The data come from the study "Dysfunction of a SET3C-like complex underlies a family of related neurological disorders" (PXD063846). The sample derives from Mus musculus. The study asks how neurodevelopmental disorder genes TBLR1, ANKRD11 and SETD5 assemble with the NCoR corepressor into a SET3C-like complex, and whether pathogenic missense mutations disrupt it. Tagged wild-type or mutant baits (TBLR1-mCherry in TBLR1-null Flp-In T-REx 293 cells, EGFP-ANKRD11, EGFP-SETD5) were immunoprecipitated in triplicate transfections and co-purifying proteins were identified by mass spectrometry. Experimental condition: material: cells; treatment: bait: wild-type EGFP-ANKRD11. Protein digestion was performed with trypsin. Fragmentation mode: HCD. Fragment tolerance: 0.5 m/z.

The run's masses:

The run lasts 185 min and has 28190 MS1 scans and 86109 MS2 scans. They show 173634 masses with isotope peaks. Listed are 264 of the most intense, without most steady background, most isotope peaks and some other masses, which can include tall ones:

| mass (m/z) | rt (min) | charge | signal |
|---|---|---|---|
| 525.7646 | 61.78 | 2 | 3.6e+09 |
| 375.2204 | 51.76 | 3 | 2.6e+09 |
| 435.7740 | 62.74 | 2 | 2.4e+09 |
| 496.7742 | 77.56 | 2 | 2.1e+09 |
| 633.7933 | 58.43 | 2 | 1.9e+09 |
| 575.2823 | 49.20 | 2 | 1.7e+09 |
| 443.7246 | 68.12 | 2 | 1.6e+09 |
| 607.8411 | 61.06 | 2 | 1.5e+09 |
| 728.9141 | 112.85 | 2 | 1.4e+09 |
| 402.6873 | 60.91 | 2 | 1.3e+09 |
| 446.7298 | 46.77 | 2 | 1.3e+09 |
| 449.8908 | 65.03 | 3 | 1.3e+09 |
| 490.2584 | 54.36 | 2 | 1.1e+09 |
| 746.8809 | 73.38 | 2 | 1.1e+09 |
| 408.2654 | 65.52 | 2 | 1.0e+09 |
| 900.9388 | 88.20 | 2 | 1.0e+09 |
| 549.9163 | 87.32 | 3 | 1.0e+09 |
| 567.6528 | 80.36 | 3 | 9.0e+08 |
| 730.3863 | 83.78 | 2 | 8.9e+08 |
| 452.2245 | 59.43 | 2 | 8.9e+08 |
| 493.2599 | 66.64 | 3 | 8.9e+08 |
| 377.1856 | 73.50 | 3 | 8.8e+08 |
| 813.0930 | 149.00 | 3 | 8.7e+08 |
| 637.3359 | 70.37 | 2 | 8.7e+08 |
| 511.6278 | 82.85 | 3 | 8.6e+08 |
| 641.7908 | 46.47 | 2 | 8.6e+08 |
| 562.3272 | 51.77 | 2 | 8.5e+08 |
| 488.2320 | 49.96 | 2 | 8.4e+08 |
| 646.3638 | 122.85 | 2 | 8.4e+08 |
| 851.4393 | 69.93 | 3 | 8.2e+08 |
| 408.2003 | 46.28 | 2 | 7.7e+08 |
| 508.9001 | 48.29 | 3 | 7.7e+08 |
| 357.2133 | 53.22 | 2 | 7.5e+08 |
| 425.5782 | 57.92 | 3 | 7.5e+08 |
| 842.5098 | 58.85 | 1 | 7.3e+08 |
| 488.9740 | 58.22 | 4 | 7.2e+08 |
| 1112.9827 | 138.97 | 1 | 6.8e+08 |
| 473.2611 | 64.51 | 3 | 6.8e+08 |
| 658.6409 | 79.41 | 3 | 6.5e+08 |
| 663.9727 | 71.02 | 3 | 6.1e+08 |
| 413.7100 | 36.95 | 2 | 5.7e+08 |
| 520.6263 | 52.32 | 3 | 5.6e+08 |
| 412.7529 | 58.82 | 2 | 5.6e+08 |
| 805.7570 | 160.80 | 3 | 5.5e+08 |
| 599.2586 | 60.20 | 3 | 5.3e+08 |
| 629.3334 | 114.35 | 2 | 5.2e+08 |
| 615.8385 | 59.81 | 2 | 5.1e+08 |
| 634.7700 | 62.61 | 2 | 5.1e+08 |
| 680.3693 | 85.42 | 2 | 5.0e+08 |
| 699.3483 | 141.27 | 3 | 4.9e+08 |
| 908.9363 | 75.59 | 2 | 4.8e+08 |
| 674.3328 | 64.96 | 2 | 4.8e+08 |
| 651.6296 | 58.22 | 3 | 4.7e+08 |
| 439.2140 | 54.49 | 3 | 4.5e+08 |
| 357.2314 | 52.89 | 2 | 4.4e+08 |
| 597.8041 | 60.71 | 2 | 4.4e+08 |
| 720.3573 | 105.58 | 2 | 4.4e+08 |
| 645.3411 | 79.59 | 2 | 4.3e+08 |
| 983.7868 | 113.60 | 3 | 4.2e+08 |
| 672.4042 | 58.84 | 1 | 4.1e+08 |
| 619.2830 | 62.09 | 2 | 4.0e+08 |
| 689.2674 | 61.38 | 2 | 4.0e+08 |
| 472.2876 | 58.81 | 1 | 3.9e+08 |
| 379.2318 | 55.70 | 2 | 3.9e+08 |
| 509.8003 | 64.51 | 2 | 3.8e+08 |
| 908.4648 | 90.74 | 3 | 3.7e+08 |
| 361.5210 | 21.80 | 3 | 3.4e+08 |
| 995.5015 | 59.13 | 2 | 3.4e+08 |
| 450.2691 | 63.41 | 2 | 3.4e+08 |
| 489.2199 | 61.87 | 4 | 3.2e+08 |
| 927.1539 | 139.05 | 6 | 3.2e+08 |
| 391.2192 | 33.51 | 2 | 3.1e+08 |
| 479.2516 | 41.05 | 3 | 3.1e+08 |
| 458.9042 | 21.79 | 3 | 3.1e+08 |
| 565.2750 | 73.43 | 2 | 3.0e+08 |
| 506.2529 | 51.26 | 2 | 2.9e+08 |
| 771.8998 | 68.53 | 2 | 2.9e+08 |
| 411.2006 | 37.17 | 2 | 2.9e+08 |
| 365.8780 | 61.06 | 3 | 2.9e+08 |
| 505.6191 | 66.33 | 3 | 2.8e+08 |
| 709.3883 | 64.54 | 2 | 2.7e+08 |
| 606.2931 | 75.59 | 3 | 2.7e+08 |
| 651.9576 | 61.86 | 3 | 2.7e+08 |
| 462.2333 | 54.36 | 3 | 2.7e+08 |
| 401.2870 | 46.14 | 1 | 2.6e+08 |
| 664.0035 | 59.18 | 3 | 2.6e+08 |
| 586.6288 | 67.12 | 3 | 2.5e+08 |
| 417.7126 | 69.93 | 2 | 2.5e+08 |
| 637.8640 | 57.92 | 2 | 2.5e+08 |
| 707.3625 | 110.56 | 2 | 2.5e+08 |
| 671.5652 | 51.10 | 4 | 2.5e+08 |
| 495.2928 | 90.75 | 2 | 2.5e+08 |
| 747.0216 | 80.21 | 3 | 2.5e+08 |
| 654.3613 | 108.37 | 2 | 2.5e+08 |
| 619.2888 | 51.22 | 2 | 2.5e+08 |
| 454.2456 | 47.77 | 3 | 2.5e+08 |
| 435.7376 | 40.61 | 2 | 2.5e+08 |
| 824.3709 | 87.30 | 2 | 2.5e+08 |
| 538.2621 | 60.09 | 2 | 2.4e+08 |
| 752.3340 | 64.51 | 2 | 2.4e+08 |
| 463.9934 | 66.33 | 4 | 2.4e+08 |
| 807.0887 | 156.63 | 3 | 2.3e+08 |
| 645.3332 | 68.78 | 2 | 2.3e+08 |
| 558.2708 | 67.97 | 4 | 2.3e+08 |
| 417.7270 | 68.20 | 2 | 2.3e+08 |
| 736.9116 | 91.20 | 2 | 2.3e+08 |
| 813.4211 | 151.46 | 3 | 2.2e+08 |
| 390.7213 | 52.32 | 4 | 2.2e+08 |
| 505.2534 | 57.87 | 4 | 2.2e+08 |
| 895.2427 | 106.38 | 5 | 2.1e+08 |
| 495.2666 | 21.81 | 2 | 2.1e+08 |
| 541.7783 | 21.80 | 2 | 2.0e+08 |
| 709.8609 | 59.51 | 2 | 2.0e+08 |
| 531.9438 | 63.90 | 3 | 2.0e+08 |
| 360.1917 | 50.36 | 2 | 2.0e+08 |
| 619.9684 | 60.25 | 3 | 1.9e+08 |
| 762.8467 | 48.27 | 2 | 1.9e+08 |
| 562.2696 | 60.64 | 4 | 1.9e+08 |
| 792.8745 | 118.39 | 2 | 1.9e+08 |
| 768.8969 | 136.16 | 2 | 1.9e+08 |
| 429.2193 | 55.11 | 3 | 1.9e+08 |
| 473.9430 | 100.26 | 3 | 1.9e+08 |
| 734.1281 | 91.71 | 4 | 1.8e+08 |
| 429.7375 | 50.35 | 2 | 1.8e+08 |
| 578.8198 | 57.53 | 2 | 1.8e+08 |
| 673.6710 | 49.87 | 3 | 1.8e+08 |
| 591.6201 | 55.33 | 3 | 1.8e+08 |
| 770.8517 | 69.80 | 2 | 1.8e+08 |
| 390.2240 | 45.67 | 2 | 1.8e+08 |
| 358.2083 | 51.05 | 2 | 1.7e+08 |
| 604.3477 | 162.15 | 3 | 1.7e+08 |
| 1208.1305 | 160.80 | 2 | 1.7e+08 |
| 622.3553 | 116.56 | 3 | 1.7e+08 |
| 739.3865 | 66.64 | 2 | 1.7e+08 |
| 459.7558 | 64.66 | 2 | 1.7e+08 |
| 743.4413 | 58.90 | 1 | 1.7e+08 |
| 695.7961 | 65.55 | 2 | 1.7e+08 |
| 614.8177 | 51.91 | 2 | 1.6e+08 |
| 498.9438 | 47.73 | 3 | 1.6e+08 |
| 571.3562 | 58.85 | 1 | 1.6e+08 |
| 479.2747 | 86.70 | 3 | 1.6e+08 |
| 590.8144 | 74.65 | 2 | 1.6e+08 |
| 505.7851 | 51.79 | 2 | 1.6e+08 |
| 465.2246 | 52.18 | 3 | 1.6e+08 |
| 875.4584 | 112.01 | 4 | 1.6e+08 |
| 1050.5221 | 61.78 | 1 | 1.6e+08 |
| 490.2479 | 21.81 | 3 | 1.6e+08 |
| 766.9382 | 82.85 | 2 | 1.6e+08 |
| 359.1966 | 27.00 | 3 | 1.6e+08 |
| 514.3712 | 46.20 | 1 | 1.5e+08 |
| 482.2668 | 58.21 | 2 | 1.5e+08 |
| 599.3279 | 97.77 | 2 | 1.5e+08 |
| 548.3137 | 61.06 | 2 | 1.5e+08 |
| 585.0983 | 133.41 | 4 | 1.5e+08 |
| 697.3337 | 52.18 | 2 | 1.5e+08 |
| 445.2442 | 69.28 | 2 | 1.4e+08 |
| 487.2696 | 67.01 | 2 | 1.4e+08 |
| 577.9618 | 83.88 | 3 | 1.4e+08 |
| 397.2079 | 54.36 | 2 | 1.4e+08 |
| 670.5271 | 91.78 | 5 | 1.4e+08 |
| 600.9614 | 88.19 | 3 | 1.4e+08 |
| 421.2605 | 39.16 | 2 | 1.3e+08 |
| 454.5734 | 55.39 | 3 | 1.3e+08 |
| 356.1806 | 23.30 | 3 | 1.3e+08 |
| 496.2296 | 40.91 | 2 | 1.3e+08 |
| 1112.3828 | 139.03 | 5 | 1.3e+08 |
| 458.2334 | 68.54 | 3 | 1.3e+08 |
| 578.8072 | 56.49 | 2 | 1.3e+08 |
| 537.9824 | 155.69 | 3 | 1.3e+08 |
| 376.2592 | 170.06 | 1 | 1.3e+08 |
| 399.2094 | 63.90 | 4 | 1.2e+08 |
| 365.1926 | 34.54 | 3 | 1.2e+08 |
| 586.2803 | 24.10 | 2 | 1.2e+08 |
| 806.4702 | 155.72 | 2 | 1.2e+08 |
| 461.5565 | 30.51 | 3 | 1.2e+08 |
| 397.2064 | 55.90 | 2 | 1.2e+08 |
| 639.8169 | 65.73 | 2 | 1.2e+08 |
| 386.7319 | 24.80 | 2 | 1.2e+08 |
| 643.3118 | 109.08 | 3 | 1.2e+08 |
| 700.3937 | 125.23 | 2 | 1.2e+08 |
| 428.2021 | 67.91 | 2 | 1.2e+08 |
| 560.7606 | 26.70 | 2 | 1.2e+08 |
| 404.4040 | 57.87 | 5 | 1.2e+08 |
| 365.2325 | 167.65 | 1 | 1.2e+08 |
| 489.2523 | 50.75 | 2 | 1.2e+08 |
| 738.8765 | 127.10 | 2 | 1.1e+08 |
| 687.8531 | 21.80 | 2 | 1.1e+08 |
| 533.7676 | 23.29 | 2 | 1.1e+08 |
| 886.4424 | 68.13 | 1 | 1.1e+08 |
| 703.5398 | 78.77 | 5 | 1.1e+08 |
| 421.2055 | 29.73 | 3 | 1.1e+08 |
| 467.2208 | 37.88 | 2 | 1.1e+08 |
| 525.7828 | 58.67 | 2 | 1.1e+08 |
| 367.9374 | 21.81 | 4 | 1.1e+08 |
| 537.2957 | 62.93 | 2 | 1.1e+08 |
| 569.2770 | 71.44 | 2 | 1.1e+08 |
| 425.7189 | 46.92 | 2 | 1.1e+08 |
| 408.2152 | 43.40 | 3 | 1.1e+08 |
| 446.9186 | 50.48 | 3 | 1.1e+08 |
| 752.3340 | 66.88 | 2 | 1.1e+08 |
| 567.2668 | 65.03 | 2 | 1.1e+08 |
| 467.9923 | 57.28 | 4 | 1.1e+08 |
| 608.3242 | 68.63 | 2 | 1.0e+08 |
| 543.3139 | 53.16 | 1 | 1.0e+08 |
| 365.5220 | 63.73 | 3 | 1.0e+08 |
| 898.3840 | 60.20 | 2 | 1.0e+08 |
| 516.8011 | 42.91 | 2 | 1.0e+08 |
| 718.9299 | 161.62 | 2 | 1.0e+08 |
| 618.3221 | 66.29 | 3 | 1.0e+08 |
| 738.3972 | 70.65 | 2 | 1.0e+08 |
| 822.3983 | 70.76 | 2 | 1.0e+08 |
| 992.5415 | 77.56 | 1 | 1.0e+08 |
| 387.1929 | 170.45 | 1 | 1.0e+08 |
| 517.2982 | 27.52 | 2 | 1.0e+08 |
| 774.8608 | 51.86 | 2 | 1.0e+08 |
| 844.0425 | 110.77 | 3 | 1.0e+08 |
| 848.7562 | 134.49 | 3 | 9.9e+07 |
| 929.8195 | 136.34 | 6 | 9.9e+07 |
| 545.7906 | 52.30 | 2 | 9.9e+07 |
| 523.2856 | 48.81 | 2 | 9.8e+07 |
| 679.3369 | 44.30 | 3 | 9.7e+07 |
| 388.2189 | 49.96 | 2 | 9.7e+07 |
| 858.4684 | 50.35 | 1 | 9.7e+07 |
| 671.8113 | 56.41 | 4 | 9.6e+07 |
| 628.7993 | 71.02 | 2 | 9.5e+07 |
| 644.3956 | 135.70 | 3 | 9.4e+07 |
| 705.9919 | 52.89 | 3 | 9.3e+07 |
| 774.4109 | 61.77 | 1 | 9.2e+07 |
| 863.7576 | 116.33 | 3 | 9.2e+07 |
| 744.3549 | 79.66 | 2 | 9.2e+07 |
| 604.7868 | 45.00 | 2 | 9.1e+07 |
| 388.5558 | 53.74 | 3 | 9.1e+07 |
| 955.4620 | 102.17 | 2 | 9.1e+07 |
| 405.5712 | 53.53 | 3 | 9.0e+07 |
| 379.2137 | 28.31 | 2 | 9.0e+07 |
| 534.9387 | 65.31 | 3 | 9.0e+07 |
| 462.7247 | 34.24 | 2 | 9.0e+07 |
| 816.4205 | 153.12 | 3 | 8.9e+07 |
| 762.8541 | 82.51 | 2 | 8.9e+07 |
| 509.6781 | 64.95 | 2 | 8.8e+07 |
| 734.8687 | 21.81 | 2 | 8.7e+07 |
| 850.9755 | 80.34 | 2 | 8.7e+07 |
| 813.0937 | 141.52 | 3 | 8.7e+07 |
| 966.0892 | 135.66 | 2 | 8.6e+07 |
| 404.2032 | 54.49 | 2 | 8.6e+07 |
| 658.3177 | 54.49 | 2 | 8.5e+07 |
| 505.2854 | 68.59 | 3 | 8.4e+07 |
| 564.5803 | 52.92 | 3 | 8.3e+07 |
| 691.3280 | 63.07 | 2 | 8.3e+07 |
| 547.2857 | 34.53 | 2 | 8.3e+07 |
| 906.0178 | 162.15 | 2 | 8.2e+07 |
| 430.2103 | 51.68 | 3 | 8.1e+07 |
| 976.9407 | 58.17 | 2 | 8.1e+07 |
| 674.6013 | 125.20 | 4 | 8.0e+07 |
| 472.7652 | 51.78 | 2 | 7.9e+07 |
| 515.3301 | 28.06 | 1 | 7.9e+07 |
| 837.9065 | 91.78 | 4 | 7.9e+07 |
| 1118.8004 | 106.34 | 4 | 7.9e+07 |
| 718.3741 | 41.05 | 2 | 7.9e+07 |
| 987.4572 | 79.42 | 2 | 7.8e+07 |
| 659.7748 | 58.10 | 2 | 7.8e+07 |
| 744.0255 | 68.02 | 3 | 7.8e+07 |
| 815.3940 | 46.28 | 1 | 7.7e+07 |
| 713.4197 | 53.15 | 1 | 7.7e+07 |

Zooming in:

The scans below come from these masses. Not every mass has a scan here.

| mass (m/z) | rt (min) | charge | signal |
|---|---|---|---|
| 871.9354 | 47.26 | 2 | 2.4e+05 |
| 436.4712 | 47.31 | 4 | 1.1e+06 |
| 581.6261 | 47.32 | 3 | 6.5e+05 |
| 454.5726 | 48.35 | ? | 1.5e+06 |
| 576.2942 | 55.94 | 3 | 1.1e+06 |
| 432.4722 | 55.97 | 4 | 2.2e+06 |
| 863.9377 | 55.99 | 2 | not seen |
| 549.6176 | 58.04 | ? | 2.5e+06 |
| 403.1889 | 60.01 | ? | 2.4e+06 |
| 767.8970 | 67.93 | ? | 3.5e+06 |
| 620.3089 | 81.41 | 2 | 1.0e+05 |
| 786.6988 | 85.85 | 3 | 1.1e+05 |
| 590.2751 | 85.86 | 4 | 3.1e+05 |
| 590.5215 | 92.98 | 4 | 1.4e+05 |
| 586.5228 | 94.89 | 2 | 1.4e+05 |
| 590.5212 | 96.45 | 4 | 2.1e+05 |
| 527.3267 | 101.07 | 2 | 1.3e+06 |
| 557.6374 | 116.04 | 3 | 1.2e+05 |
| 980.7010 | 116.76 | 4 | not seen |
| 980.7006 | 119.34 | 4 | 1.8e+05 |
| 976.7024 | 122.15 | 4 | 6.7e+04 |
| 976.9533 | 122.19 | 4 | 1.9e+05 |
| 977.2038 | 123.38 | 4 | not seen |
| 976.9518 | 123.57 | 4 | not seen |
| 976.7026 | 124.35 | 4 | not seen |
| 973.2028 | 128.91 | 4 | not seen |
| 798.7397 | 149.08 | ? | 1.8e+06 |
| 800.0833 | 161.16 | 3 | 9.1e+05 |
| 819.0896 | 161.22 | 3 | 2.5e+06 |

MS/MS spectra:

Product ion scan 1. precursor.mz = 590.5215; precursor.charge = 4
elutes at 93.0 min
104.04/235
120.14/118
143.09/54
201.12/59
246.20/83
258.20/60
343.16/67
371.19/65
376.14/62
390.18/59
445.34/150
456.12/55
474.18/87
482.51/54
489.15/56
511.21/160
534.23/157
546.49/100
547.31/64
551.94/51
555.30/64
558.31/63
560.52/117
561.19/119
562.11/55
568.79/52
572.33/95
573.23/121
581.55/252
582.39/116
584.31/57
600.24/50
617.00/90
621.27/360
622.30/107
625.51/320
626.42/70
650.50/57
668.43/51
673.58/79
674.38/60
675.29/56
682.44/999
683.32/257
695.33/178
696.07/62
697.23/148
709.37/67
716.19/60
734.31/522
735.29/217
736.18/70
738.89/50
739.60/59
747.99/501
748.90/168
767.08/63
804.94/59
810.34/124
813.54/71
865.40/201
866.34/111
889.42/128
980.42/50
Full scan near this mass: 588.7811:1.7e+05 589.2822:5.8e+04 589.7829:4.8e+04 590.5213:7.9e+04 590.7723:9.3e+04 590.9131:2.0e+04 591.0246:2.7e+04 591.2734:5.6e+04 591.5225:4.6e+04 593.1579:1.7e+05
Possible peptides:
  M[Oxidation]NGHHQQN[Deamidated]GVENMMLFEVVK (confidence 50%)
  M[Oxidation]N[Deamidated]GHHQQNGVENMMLFEVVK (confidence 35%)
  M[Oxidation]NGHHQQ[Deamidated]NGVENMMLFEVVK (confidence 5%)
  M[Oxidation]NGHHQ[Deamidated]QNGVENMMLFEVVK (confidence 5%)
Too few site-determining ions to place the modification firmly.
Peak identities (best match): 682.44 -> b12++, 734.31 -> y6, 747.99 -> b13++, 621.27 -> y5, 625.51 -> b11++, 104.04 -> M immonium, 735.29 -> y6 isotope, 865.40 -> y7, 511.21 -> b9++, 561.19 -> b10++, 120.14 -> F immonium, 866.34 -> y7 isotope, 622.30 -> y5 isotope, 474.18 -> y4, 246.20 -> y2, 813.54 -> b14++, 456.12 -> b4

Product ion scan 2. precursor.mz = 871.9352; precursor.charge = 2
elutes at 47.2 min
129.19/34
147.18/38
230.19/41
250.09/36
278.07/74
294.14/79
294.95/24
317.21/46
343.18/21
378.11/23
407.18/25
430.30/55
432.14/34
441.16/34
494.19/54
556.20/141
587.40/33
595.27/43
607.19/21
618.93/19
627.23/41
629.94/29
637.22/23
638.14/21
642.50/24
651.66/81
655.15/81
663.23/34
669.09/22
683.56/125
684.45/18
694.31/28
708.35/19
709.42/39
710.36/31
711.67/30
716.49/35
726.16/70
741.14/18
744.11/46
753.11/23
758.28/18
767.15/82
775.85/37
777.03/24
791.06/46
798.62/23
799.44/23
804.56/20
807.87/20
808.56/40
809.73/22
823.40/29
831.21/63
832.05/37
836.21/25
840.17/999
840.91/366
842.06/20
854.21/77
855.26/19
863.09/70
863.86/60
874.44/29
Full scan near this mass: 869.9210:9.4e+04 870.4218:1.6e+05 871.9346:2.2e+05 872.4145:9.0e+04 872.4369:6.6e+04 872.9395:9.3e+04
Possible peptides:
  VYDERKEESISLM[Oxidation]K (confidence 90%)
Peak identities: 683.56 -> y11++, 294.14 -> y2, 494.19 -> y4, 147.18 -> y1, 663.23 -> b5, 823.40 -> y7, 694.31 -> y6, 407.18 -> y3, 378.11 -> b3, 607.19 -> y5

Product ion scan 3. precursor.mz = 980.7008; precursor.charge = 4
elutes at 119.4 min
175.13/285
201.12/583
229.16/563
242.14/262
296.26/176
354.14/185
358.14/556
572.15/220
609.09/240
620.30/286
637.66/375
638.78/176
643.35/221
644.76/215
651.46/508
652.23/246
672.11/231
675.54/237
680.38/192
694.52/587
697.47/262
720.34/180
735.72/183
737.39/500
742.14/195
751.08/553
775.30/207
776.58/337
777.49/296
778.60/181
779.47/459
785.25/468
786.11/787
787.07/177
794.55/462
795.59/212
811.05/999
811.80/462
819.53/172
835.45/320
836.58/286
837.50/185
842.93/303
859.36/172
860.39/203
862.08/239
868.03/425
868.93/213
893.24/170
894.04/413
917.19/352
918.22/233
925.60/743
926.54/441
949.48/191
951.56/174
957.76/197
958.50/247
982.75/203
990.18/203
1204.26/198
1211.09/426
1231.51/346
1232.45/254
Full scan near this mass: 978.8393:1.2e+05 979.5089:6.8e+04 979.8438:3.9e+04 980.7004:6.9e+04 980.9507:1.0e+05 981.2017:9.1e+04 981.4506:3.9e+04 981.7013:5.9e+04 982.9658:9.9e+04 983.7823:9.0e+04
Possible peptides:
  VEEITMREEVGNISILQENDFGDFGM[Oxidation]DDREIM[Oxidation]R (confidence 99%)
Peak identities: 811.05 -> y13++, 925.60 -> y15++, 694.52 -> b12++, 201.12 -> a2, 229.16 -> b2, 358.14 -> b3, 751.08 -> b13++, 651.46 -> y10++, 737.39 -> y12++, 794.55 -> b14++, 637.66 -> b11++, 1231.51 -> y31+++, 835.45 -> y6, 175.13 -> y1, 609.09 -> b10++, 572.15 -> b5, 990.18 -> y16++, 720.34 -> y5, 859.36 -> b7

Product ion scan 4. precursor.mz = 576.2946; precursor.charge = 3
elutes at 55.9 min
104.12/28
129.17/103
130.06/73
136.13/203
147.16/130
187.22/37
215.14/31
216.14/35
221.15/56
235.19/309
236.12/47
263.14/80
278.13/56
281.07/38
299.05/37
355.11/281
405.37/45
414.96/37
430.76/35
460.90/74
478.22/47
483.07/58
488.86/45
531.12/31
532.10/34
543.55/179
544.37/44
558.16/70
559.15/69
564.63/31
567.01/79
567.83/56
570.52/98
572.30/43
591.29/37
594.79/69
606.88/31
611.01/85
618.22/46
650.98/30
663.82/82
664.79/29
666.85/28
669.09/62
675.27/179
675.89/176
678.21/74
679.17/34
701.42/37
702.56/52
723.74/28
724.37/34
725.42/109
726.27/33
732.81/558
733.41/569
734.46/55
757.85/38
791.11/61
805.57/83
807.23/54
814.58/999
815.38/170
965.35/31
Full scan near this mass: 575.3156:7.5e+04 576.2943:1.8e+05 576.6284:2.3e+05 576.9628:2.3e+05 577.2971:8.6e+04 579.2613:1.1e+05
Compared with scan 2, this peptide measures about 15.99 Da lighter. The peaks in common include that scan's y1. Shifted by that mass, divided by the ion's charge: scan 2's y2 to 278.13, y4 to 478.22, y5 to 591.29, y11++ to 675.27.
Possible peptides:
  VYDERKEESISLMK (confidence 99%)
Peak identities: 814.58 -> y13++, 732.81 -> y12++, 235.19 -> a2, 136.13 -> Y immonium, 543.55 -> y13+++, 675.27 -> y11++, 147.16 -> y1, 725.42 -> b12++, 129.17 -> y1-H2O, 570.52 -> parent-H2O+++, 611.01 -> y10++, 805.57 -> y13-H2O++, 263.14 -> b2, 278.13 -> y2, 478.22 -> y4, 591.29 -> y5, 104.12 -> M immonium

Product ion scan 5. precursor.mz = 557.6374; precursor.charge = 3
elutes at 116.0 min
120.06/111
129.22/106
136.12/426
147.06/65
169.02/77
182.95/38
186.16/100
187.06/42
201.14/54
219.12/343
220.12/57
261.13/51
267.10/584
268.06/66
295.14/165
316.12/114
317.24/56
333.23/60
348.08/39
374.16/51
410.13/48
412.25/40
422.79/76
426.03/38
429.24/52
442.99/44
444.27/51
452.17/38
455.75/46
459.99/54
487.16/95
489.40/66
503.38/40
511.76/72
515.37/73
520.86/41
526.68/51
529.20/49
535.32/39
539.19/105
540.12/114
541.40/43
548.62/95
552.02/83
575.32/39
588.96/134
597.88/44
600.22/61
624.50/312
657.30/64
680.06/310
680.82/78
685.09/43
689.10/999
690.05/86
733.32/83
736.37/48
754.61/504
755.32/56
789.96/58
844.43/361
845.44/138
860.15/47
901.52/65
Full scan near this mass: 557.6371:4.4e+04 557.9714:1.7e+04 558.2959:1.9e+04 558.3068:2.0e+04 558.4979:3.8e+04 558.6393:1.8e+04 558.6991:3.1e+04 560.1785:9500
Possible peptides:
  YMEAFK[Carbamidomethyl]PFLGIGLK (confidence 85%)
  something unlisted (confidence 15%)
Peak identities: 689.10 -> y12++, 267.10 -> a2, 754.61 -> y13++, 136.12 -> Y immonium, 844.43 -> y8, 624.50 -> y11++, 680.06 -> y12-H2O++, 295.14 -> b2, 845.44 -> y8 isotope, 588.96 -> y10++, 120.06 -> F immonium, 487.16 -> y5, 422.79 -> y8++, 515.37 -> y9++, 147.06 -> y1, 600.22 -> y6, 374.16 -> y7++, 412.25 -> y4-H2O

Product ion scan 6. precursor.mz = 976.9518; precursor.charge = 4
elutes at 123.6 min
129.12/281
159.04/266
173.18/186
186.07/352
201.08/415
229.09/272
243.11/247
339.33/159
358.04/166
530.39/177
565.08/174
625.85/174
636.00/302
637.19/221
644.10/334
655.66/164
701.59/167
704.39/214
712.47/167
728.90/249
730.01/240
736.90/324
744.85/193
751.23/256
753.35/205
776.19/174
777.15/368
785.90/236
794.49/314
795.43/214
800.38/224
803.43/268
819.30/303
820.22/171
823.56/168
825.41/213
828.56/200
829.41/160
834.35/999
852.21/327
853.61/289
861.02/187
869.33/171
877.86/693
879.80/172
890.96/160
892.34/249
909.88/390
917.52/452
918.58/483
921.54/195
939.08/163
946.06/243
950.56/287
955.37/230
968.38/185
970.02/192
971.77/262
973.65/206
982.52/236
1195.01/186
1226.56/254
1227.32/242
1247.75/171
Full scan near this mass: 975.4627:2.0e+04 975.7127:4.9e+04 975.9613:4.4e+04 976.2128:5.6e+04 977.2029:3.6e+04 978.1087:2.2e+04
Possible peptides: unidentified

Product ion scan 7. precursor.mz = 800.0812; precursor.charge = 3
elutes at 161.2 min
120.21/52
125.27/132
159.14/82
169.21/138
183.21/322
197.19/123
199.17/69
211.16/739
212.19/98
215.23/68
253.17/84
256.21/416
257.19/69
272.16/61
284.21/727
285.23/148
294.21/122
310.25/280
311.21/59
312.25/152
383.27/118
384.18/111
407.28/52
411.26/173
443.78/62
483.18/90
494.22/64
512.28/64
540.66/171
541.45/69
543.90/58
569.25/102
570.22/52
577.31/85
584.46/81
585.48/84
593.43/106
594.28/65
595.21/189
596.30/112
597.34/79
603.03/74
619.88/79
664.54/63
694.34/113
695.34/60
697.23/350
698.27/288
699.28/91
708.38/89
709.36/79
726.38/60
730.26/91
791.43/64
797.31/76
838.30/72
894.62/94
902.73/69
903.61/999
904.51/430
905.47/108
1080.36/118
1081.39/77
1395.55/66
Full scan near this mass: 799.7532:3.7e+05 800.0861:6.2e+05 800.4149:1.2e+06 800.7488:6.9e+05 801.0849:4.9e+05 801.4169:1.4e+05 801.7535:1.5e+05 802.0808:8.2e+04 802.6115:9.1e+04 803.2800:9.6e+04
Possible peptides:
  LPVPWPTLVTTFSYGVQCFSR (confidence 75%)
  something unlisted (confidence 25%)
Peak identities: 903.61 -> y16++, 211.16 -> b2, 183.21 -> a2, 310.25 -> b3, 593.43 -> b5, 894.62 -> y16-H2O++, 159.14 -> W immonium, 1395.55 -> y12, 791.43 -> b7, 494.22 -> y4-H2O, 512.28 -> y4, 543.90 -> b10-H2O++, 407.28 -> b4, 120.21 -> F immonium

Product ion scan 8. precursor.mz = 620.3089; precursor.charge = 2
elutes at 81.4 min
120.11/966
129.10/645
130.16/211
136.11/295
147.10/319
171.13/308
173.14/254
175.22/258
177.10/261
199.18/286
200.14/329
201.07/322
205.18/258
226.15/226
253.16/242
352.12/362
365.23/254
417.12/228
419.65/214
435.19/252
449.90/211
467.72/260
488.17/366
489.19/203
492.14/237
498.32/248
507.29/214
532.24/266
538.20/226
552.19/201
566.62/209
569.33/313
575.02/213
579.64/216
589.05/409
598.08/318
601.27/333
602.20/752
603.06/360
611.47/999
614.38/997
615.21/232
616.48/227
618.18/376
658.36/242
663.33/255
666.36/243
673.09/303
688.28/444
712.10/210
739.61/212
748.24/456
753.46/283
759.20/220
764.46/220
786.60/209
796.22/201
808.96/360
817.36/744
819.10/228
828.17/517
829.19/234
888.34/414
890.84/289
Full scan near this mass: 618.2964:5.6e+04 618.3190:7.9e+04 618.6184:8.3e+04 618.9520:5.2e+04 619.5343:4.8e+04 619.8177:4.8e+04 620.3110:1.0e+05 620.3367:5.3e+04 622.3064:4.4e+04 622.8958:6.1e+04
Possible peptides:
  FGFAESIANQR (confidence 98%)
Peak identities: 611.47 -> parent-H2O++, 817.36 -> y7, 688.28 -> y6, 888.34 -> y8, 488.17 -> y4, 352.12 -> b3, 601.27 -> y5, 177.10 -> a2, 417.12 -> y3, 552.19 -> b5

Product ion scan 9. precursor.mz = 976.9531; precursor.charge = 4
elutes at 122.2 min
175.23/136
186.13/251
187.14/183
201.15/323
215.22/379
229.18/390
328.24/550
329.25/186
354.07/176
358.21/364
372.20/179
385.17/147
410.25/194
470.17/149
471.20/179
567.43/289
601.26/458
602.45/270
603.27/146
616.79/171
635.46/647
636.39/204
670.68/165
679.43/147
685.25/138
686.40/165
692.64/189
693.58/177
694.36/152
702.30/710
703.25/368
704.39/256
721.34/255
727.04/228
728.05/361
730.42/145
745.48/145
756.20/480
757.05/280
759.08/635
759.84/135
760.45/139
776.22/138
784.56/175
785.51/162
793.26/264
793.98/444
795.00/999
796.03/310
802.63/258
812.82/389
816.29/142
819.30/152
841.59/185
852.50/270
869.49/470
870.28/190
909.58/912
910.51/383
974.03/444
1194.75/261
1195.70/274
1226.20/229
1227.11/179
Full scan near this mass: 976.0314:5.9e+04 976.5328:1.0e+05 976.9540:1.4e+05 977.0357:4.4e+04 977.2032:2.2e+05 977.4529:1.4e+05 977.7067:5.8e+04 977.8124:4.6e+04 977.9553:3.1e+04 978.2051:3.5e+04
Possible peptides:
  VEEITM[Oxidation]REEVGNISILQENDFGDFGMDDREIMR selected as M+1 (confidence 98%)
Peak identities: 795.00 -> y13++, 909.58 -> y15++, 702.30 -> b12++, 635.46 -> y10++, 759.08 -> b13++, 974.03 -> y16++, 229.18 -> b2, 358.21 -> b3, 201.15 -> a2, 567.43 -> b9++, 852.50 -> y14++, 1194.75 -> y20++, 802.63 -> b14++, 721.34 -> y12++, 1226.20 -> y31+++, 410.25 -> y6++, 471.20 -> b4, 616.79 -> b10++, 686.40 -> y5-H2O or y17-H2O+++, 819.30 -> y6, 175.23 -> y1

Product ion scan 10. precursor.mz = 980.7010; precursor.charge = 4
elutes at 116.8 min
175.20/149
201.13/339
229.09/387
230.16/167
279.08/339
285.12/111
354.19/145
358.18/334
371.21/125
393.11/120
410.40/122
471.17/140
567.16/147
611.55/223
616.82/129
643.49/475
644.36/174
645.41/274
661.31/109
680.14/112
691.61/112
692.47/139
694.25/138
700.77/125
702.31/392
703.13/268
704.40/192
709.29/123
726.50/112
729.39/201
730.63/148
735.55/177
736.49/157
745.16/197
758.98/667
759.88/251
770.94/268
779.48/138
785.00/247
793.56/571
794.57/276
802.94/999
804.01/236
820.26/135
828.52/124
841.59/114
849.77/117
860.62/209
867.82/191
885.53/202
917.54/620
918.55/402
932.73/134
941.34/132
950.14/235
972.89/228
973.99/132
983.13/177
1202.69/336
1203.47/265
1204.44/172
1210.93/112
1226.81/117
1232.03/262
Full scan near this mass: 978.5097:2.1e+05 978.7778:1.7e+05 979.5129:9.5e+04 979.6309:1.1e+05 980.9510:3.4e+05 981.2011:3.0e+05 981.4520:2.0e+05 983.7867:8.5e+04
Same precursor as scan 3, but 3 min earlier. A modification may sit on another residue here, which would move the fragments between the two sites. Shared peaks include scan 3's b2, b3 and y1.
Possible peptides:
  VEEITM[Oxidation]REEVGNISILQENDFGDFGM[Oxidation]DDREIMR (confidence 85%)
  VEEITM[Oxidation]REEVGNISILQENDFGDFGMDDREIM[Oxidation]R (confidence 10%)
Too few site-determining ions to place the modification firmly.
Peak identities (best match): 758.98 -> b13++, 917.54 -> y15++, 643.49 -> y10++, 702.31 -> b12++, 229.09 -> b2, 201.13 -> a2, 1202.69 -> y20++, 358.18 -> b3, 645.41 -> b11++, 1232.03 -> b21++, 972.89 -> y25+++ or y16-H2O++, 860.62 -> y14++, 729.39 -> y12++ or y18-H2O+++, 704.40 -> y5, 735.55 -> y18+++, 175.20 -> y1, 567.16 -> b9++, 471.17 -> b4, 616.82 -> b10++, 700.77 -> y11++, 410.40 -> y6++

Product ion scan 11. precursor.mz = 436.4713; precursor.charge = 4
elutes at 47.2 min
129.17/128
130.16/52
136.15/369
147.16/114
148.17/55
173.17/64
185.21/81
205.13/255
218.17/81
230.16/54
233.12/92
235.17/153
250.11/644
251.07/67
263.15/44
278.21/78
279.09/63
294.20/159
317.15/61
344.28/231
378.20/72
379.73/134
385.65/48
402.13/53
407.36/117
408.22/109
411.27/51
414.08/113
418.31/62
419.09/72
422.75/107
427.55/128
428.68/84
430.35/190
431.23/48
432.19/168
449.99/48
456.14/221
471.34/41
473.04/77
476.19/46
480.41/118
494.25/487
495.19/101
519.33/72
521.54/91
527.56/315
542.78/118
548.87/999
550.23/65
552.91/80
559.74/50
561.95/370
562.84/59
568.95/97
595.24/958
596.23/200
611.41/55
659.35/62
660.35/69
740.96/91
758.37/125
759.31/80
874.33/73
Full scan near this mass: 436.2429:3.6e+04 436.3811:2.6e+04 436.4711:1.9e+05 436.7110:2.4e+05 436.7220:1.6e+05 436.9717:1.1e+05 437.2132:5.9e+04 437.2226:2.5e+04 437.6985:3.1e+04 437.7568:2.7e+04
Same neutral mass as scan 2, at another charge and at about the same time. Recurring here: that scan's b3, y1, y2, y3 and y4.
Possible peptides:
  VYDERKEESISLM[Oxidation]K (confidence 99%)
Peak identities: 548.87 -> y13+++, 494.25 -> y4, 136.15 -> Y immonium, 456.14 -> y11+++, 432.19 -> parent-H2O++++, 294.20 -> y2, 235.17 -> a2, 379.73 -> b9+++, 129.17 -> y1-H2O, 407.36 -> y3, 147.16 -> y1, 495.19 -> y4 isotope, 568.95 -> b9++, 740.96 -> y12++, 378.20 -> b3, 476.19 -> y4-H2O, 263.15 -> b2

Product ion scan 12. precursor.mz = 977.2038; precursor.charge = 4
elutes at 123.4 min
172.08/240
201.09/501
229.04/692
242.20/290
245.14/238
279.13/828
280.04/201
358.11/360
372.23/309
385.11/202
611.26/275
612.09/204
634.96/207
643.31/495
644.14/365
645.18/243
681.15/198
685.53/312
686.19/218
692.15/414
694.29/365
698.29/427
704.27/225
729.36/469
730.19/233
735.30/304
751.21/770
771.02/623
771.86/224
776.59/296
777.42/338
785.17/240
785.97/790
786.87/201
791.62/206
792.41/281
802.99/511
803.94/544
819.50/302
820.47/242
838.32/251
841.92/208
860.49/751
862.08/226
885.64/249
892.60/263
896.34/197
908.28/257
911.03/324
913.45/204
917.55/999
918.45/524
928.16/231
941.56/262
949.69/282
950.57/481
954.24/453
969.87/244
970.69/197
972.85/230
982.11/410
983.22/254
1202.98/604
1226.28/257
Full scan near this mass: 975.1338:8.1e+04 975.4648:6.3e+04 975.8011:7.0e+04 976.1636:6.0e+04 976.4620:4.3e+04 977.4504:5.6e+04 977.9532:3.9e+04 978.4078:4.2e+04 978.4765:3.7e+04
Possible peptides:
  VEEITMREEVGNISILQENDFGDFGM[Oxidation]DDREIMR selected as M+2 (confidence 70%)
  VEEITMREEVGNISILQENDFGDFGMDDREIM[Oxidation]R selected as M+2 (confidence 20%)
Too few site-determining ions to place the modification firmly.
Peak identities (best match): 751.21 -> b13++, 860.49 -> y14++, 229.04 -> b2, 1202.98 -> y20++, 802.99 -> y13++, 201.09 -> a2, 643.31 -> y10++, 982.11 -> y16++, 694.29 -> b12++, 358.11 -> b3, 819.50 -> y6, 1226.28 -> y31+++, 704.27 -> y5

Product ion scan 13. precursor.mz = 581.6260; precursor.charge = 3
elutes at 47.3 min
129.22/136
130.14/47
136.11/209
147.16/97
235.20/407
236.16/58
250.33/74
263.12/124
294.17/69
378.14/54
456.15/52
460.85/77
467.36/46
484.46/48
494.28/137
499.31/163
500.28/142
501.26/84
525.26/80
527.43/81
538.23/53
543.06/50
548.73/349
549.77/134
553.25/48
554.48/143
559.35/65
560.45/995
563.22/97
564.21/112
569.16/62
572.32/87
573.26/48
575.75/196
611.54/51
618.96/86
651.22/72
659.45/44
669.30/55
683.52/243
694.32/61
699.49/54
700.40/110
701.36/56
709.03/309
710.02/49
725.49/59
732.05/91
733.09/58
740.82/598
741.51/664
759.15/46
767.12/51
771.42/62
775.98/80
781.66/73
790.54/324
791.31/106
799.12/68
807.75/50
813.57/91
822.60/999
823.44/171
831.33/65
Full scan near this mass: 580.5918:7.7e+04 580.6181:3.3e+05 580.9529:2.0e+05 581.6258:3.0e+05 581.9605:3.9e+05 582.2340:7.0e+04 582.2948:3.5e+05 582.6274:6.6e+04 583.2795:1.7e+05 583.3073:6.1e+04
Same neutral mass as scan 11, at another charge and at about the same time. Shared peaks include scan 11's b2, b3, y1, y2, y4, y12++ and y13+++.
Possible peptides:
  VYDERKEESISLM[Oxidation]K (confidence 99%)
Peak identities: 822.60 -> y13++, 740.82 -> y12++, 235.20 -> a2, 548.73 -> y13+++, 683.52 -> y11++, 136.11 -> Y immonium, 575.75 -> parent-H2O+++, 494.28 -> y4, 263.12 -> b2, 147.16 -> y1, 732.05 -> y12-H2O++, 813.57 -> y13-H2O++, 618.96 -> y10++, 525.26 -> b8++, 460.85 -> b7++, 294.17 -> y2, 799.12 -> b13++, 694.32 -> y6, 725.49 -> b12++, 378.14 -> b3

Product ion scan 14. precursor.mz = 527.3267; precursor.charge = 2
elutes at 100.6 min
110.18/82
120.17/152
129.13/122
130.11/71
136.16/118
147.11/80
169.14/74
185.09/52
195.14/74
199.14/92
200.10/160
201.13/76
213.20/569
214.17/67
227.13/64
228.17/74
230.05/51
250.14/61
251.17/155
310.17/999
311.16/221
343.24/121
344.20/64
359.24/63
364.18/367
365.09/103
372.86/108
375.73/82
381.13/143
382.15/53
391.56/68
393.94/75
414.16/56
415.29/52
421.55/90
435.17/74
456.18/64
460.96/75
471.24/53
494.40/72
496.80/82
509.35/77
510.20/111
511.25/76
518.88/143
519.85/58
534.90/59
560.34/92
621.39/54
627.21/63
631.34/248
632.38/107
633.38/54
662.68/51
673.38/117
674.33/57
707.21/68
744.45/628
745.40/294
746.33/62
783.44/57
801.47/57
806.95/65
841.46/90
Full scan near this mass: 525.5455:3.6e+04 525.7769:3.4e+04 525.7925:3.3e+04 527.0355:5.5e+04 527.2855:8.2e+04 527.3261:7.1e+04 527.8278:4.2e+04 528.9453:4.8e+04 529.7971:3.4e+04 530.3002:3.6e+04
Possible peptides:
  LHIPVIAPPP (confidence 99%)
Peak identities: 310.17 -> y3, 744.45 -> b7, 213.20 -> y2, 364.18 -> b3, 745.40 -> b7 isotope, 251.17 -> b2, 381.13 -> y4, 673.38 -> b6, 372.86 -> b7++, 365.09 -> b3 isotope, 560.34 -> b5, 841.46 -> b8, 110.18 -> H immonium, 195.14 -> y2-H2O, 494.40 -> y5, 674.33 -> b6 isotope, 382.15 -> y4 isotope

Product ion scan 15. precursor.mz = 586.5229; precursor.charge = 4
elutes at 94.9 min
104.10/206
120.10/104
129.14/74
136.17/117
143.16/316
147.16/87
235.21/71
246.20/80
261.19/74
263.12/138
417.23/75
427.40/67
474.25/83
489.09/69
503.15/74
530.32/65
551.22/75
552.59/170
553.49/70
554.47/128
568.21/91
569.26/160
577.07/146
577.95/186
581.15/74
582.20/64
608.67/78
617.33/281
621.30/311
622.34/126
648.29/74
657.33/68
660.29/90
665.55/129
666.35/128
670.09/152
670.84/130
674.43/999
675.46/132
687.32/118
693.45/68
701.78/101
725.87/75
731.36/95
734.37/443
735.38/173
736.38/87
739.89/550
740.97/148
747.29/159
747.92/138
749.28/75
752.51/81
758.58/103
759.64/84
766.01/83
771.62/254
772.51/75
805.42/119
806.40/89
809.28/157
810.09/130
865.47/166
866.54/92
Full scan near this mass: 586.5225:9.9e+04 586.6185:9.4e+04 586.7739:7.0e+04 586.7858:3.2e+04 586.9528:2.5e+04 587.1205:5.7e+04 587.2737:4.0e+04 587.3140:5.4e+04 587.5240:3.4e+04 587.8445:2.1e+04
Possible peptides:
  MNGHHQQN[Deamidated]GVENMMLFEVVK (confidence 70%)
  MN[Deamidated]GHHQQNGVENMMLFEVVK (confidence 25%)
Too few site-determining ions to place the modification firmly.
Peak identities (best match): 674.43 -> b12++, 739.89 -> b13++, 734.37 -> y6, 621.30 -> y5, 617.33 -> b11++, 104.10 -> M immonium, 735.38 -> y6 isotope, 552.59 -> b10++, 865.47 -> y7, 670.09 -> y11++, 577.07 -> b5, 622.34 -> y5 isotope, 805.42 -> b14++, 687.32 -> b6-H2O, 120.10 -> F immonium, 866.54 -> y7 isotope, 147.16 -> y1, 474.25 -> y4, 246.20 -> y2, 417.23 -> b7++, 129.14 -> y1-H2O, 503.15 -> b9++

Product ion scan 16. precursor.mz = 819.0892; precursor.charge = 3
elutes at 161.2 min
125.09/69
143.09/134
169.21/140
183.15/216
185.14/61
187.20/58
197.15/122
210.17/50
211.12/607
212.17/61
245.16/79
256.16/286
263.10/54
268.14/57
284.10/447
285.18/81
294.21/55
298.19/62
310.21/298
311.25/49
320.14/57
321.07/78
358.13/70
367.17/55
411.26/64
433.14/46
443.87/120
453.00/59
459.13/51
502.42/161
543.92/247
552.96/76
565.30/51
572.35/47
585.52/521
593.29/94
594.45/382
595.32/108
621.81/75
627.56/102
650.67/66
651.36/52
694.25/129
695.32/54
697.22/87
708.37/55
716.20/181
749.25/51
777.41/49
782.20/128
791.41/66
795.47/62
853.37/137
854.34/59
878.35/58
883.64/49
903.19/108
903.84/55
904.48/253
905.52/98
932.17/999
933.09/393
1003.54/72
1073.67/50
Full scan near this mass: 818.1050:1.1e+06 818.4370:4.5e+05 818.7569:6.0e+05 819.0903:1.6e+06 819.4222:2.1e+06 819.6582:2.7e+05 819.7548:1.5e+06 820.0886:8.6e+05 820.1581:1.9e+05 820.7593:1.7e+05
Possible peptides:
  LPVPWPTLVTTFSYGVQC[Carbamidomethyl]FSR (confidence 99%)
Peak identities: 932.17 -> y16++, 211.12 -> b2, 594.45 -> b11-H2O++, 310.21 -> b3, 904.48 -> b8, 543.92 -> b10-H2O++, 183.15 -> a2, 502.42 -> b9++, 853.37 -> y7, 905.52 -> b8 isotope, 593.29 -> b5, 697.22 -> y5, 245.16 -> y2-NH3, 552.96 -> b10++, 1003.54 -> b9, 791.41 -> b7, 854.34 -> y7 isotope, 565.30 -> a5, 1073.67 -> y18++, 883.64 -> y15++

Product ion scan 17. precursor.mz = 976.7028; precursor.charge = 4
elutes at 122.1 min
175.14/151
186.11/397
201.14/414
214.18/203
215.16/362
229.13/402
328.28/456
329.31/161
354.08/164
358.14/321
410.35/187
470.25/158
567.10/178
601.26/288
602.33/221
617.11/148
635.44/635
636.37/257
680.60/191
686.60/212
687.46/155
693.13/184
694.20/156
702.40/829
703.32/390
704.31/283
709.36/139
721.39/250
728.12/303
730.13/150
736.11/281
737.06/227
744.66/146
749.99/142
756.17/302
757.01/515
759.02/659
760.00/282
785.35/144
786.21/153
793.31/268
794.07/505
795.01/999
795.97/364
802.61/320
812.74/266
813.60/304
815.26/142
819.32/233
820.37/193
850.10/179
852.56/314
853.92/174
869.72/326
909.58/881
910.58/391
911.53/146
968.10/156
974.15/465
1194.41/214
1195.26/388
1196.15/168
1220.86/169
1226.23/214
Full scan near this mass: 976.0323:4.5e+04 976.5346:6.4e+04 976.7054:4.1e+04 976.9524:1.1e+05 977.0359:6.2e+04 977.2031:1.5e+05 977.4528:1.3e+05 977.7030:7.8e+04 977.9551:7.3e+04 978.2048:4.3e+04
Against scan 3, this peptide measures about 15.99 Da lighter. Recurring here: scan 3's b2, b3 and y1. Shifted by that mass, divided by the ion's charge: scan 3's y6 to 819.32, y31+++ to 1226.23.
Possible peptides:
  VEEITM[Oxidation]REEVGNISILQENDFGDFGMDDREIMR (confidence 99%)
Peak identities: 795.01 -> y13++, 909.58 -> y15++, 702.40 -> b12++, 759.02 -> b13++, 635.44 -> y10++, 974.15 -> y16++, 201.14 -> a2, 229.13 -> b2, 358.14 -> b3, 802.61 -> b14++, 852.56 -> y14++, 721.39 -> y12++, 819.32 -> y6, 1226.23 -> y31+++, 1194.41 -> y20++ or b31-H2O+++, 410.35 -> y6++, 175.14 -> y1, 730.13 -> y18+++, 617.11 -> b10++

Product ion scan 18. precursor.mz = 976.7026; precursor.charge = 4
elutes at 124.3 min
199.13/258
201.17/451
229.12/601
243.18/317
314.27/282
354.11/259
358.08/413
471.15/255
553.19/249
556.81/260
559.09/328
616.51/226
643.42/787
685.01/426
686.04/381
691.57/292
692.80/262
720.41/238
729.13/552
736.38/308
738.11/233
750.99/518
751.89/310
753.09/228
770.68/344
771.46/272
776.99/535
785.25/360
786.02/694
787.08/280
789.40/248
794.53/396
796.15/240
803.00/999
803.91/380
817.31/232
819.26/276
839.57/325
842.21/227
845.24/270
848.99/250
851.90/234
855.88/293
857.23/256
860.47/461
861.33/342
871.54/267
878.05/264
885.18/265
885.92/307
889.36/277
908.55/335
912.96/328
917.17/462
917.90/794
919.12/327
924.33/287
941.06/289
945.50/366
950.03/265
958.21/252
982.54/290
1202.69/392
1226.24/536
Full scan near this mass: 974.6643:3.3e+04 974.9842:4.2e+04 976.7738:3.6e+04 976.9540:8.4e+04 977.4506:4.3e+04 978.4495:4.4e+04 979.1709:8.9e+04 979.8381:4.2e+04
Same precursor as scan 17, but 2 min later. A modification may sit on another residue here, which would move the fragments between the two sites. Shared peaks include that scan's b2, b3 and y31+++.
Possible peptides:
  VEEITMREEVGNISILQENDFGDFGMDDREIM[Oxidation]R (confidence 55%)
  VEEITMREEVGNISILQENDFGDFGM[Oxidation]DDREIMR (confidence 35%)
Too few site-determining ions to place the modification firmly.
Peak identities (best match): 803.00 -> y13++, 643.42 -> y10++, 229.12 -> b2, 1226.24 -> y31+++, 750.99 -> b13++, 860.47 -> y14++, 201.17 -> a2, 358.08 -> b3, 794.53 -> b14++, 1202.69 -> y20++, 878.05 -> y22+++, 471.15 -> b4, 720.41 -> y5, 817.31 -> y6-H2O

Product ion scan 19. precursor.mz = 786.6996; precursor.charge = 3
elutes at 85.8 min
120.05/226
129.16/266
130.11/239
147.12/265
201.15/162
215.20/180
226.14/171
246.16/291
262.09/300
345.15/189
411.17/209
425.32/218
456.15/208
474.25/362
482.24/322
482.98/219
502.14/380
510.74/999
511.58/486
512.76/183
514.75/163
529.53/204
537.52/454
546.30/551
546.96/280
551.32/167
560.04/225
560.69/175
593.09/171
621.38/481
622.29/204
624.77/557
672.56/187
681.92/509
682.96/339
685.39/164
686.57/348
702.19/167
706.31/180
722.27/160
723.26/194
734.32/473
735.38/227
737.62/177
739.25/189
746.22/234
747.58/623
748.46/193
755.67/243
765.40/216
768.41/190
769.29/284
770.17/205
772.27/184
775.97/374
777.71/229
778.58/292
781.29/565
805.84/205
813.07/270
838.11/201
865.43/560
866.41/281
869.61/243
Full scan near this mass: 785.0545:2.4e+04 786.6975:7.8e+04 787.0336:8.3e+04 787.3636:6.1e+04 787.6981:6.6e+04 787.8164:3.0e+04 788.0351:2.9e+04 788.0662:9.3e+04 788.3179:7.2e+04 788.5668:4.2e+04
Possible peptides:
  M[Oxidation]NGHHQQNGVENMMLFEVVK (confidence 99%)
Peak identities: 510.74 -> b9++, 747.58 -> b13++, 865.43 -> y7, 624.77 -> b11++, 681.92 -> b12++, 621.38 -> y5, 734.32 -> y6, 474.25 -> y4, 482.24 -> b8++, 262.09 -> b2, 246.16 -> y2, 866.41 -> y7 isotope, 813.07 -> b14++, 147.12 -> y1, 755.67 -> y13++, 869.61 -> b15++, 735.38 -> y6 isotope, 120.05 -> F immonium, 425.32 -> b7++, 456.15 -> b4, 622.29 -> y5 isotope, 345.15 -> y3, 560.69 -> b10++, 551.32 -> b10-H2O++

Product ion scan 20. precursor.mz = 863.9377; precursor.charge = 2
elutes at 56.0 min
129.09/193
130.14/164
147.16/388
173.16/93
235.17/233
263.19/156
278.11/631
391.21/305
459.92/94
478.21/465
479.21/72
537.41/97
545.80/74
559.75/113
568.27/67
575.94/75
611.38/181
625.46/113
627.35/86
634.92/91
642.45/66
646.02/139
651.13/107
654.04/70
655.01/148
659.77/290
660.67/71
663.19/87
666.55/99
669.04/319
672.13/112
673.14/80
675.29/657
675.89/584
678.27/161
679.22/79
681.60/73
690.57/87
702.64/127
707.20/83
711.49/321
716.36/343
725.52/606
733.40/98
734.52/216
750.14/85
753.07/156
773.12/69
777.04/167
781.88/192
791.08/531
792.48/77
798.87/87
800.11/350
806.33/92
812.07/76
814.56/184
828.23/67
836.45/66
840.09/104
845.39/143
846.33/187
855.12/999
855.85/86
The same neutral mass as scan 4, at another charge and at about the same time. Recurring here: scan 4's b2, b12++, y1, y2, y4, y11++ and y13++.
Possible peptides:
  VYDERKEESISLMK (confidence 99%)
Peak identities: 855.12 -> parent-H2O++, 675.29 -> y11++, 278.11 -> y2, 725.52 -> b12++, 791.08 -> b13++ or b6, 478.21 -> y4, 147.16 -> y1, 669.04 -> b11++, 391.21 -> y3, 235.17 -> a2, 129.09 -> y1-H2O, 814.56 -> y13++, 678.27 -> y6, 263.19 -> b2, 663.19 -> b5, 679.22 -> y6 isotope

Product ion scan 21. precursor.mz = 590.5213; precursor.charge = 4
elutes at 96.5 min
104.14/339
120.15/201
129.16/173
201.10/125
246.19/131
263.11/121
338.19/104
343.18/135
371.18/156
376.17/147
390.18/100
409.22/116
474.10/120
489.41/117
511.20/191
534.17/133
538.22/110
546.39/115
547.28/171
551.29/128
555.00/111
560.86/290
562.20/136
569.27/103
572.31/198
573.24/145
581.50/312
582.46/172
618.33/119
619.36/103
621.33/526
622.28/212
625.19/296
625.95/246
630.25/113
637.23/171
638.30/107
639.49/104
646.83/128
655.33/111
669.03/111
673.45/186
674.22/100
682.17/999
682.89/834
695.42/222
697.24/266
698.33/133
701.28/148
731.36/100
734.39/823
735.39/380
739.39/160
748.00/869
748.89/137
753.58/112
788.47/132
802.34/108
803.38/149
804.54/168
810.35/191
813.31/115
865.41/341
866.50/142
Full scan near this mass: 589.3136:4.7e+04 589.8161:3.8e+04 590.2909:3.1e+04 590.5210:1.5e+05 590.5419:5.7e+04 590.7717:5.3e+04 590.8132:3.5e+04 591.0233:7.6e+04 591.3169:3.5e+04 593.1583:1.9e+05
Compared with scan 19, the neutral mass is about 0.98 Da heavier. Recurring here: scan 19's b11++, b12++, b13++, b14++, y2, y5, y6 and y7.
Possible peptides:
  M[Oxidation]N[Deamidated]GHHQQNGVENMMLFEVVK (confidence 75%)
  M[Oxidation]NGHHQQN[Deamidated]GVENMMLFEVVK (confidence 15%)
Too few site-determining ions to place the modification firmly.
Peak identities (best match): 682.17 -> b12++, 748.00 -> b13++, 734.39 -> y6, 621.33 -> y5, 735.39 -> y6 isotope, 865.41 -> y7, 104.14 -> M immonium, 625.19 -> b11++, 560.86 -> b10++, 622.28 -> y5 isotope, 511.20 -> b9++, 866.50 -> y7 isotope, 246.19 -> y2, 263.11 -> b2, 813.31 -> b14++

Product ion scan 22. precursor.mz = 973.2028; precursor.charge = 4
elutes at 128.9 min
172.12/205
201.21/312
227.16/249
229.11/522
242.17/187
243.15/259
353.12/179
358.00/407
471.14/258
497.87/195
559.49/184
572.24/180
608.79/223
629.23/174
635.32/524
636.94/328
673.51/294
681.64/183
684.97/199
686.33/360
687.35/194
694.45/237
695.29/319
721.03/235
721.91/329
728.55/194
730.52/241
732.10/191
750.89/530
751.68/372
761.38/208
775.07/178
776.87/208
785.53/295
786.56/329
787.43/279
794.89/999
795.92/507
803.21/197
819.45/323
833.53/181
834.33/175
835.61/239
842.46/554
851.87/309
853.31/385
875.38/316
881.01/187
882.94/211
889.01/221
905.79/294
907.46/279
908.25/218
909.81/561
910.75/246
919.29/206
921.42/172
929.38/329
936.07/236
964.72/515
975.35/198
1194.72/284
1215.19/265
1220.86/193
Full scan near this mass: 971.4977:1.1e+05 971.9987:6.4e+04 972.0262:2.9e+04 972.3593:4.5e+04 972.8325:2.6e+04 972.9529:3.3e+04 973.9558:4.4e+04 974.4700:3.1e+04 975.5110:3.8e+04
Possible peptides:
  VEEITMREEVGNISILQENDFGDFGMDDREIMR selected as M+2 (confidence 75%)
  VEEITMREEVGNISILQEN[Deamidated]DFGDFGMDDREIMR selected as M+1 (confidence 20%)
The extra dalton could be deamidation or an isotope peak.
Peak identities (best match): 750.89 -> b13++, 635.32 -> y10++, 229.11 -> b2, 358.00 -> b3, 819.45 -> y6, 201.21 -> a2, 1194.72 -> y20++, 907.46 -> b16++, 471.14 -> b4, 694.45 -> b12++, 608.79 -> b10++, 1220.86 -> y31+++, 559.49 -> b9++, 572.24 -> b5

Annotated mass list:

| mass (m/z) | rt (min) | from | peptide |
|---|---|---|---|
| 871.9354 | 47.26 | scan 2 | VYDERKEESISLM[Oxidation]K |
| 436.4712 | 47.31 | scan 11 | VYDERKEESISLM[Oxidation]K |
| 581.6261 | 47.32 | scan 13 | VYDERKEESISLM[Oxidation]K |
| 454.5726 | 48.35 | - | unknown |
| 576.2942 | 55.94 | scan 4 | VYDERKEESISLMK |
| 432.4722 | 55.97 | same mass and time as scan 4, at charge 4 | VYDERKEESISLMK |
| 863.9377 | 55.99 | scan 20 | VYDERKEESISLMK |
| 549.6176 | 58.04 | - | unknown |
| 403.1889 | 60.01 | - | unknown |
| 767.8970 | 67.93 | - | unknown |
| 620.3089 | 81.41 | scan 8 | FGFAESIANQR |
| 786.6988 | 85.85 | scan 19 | M[Oxidation]NGHHQQNGVENMMLFEVVK |
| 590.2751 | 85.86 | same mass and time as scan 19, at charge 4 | M[Oxidation]NGHHQQNGVENMMLFEVVK |
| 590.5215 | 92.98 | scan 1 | M[Oxidation]NGHHQQN[Deamidated]GVENMMLFEVVK (site uncertain) |
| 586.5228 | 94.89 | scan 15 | MNGHHQQN[Deamidated]GVENMMLFEVVK (site uncertain) |
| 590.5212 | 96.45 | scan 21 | M[Oxidation]N[Deamidated]GHHQQNGVENMMLFEVVK (site uncertain) |
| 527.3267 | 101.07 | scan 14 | LHIPVIAPPP |
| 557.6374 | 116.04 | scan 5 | YMEAFK[Carbamidomethyl]PFLGIGLK |
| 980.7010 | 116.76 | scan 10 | VEEITM[Oxidation]REEVGNISILQENDFGDFGM[Oxidation]DDREIMR (site uncertain) |
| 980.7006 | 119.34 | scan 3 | VEEITMREEVGNISILQENDFGDFGM[Oxidation]DDREIM[Oxidation]R |
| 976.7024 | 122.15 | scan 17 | VEEITM[Oxidation]REEVGNISILQENDFGDFGMDDREIMR |
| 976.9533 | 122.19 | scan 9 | VEEITM[Oxidation]REEVGNISILQENDFGDFGMDDREIMR selected as M+1 |
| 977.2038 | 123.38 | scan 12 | VEEITMREEVGNISILQENDFGDFGM[Oxidation]DDREIMR selected as M+2 (site uncertain) |
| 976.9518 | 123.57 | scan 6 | unknown |
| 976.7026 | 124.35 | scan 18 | VEEITMREEVGNISILQENDFGDFGMDDREIM[Oxidation]R (site uncertain) |
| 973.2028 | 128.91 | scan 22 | VEEITMREEVGNISILQENDFGDFGMDDREIMR selected as M+2 (uncertain) |
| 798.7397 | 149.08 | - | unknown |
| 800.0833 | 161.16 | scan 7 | LPVPWPTLVTTFSYGVQCFSR (uncertain) |
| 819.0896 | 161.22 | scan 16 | LPVPWPTLVTTFSYGVQC[Carbamidomethyl]FSR |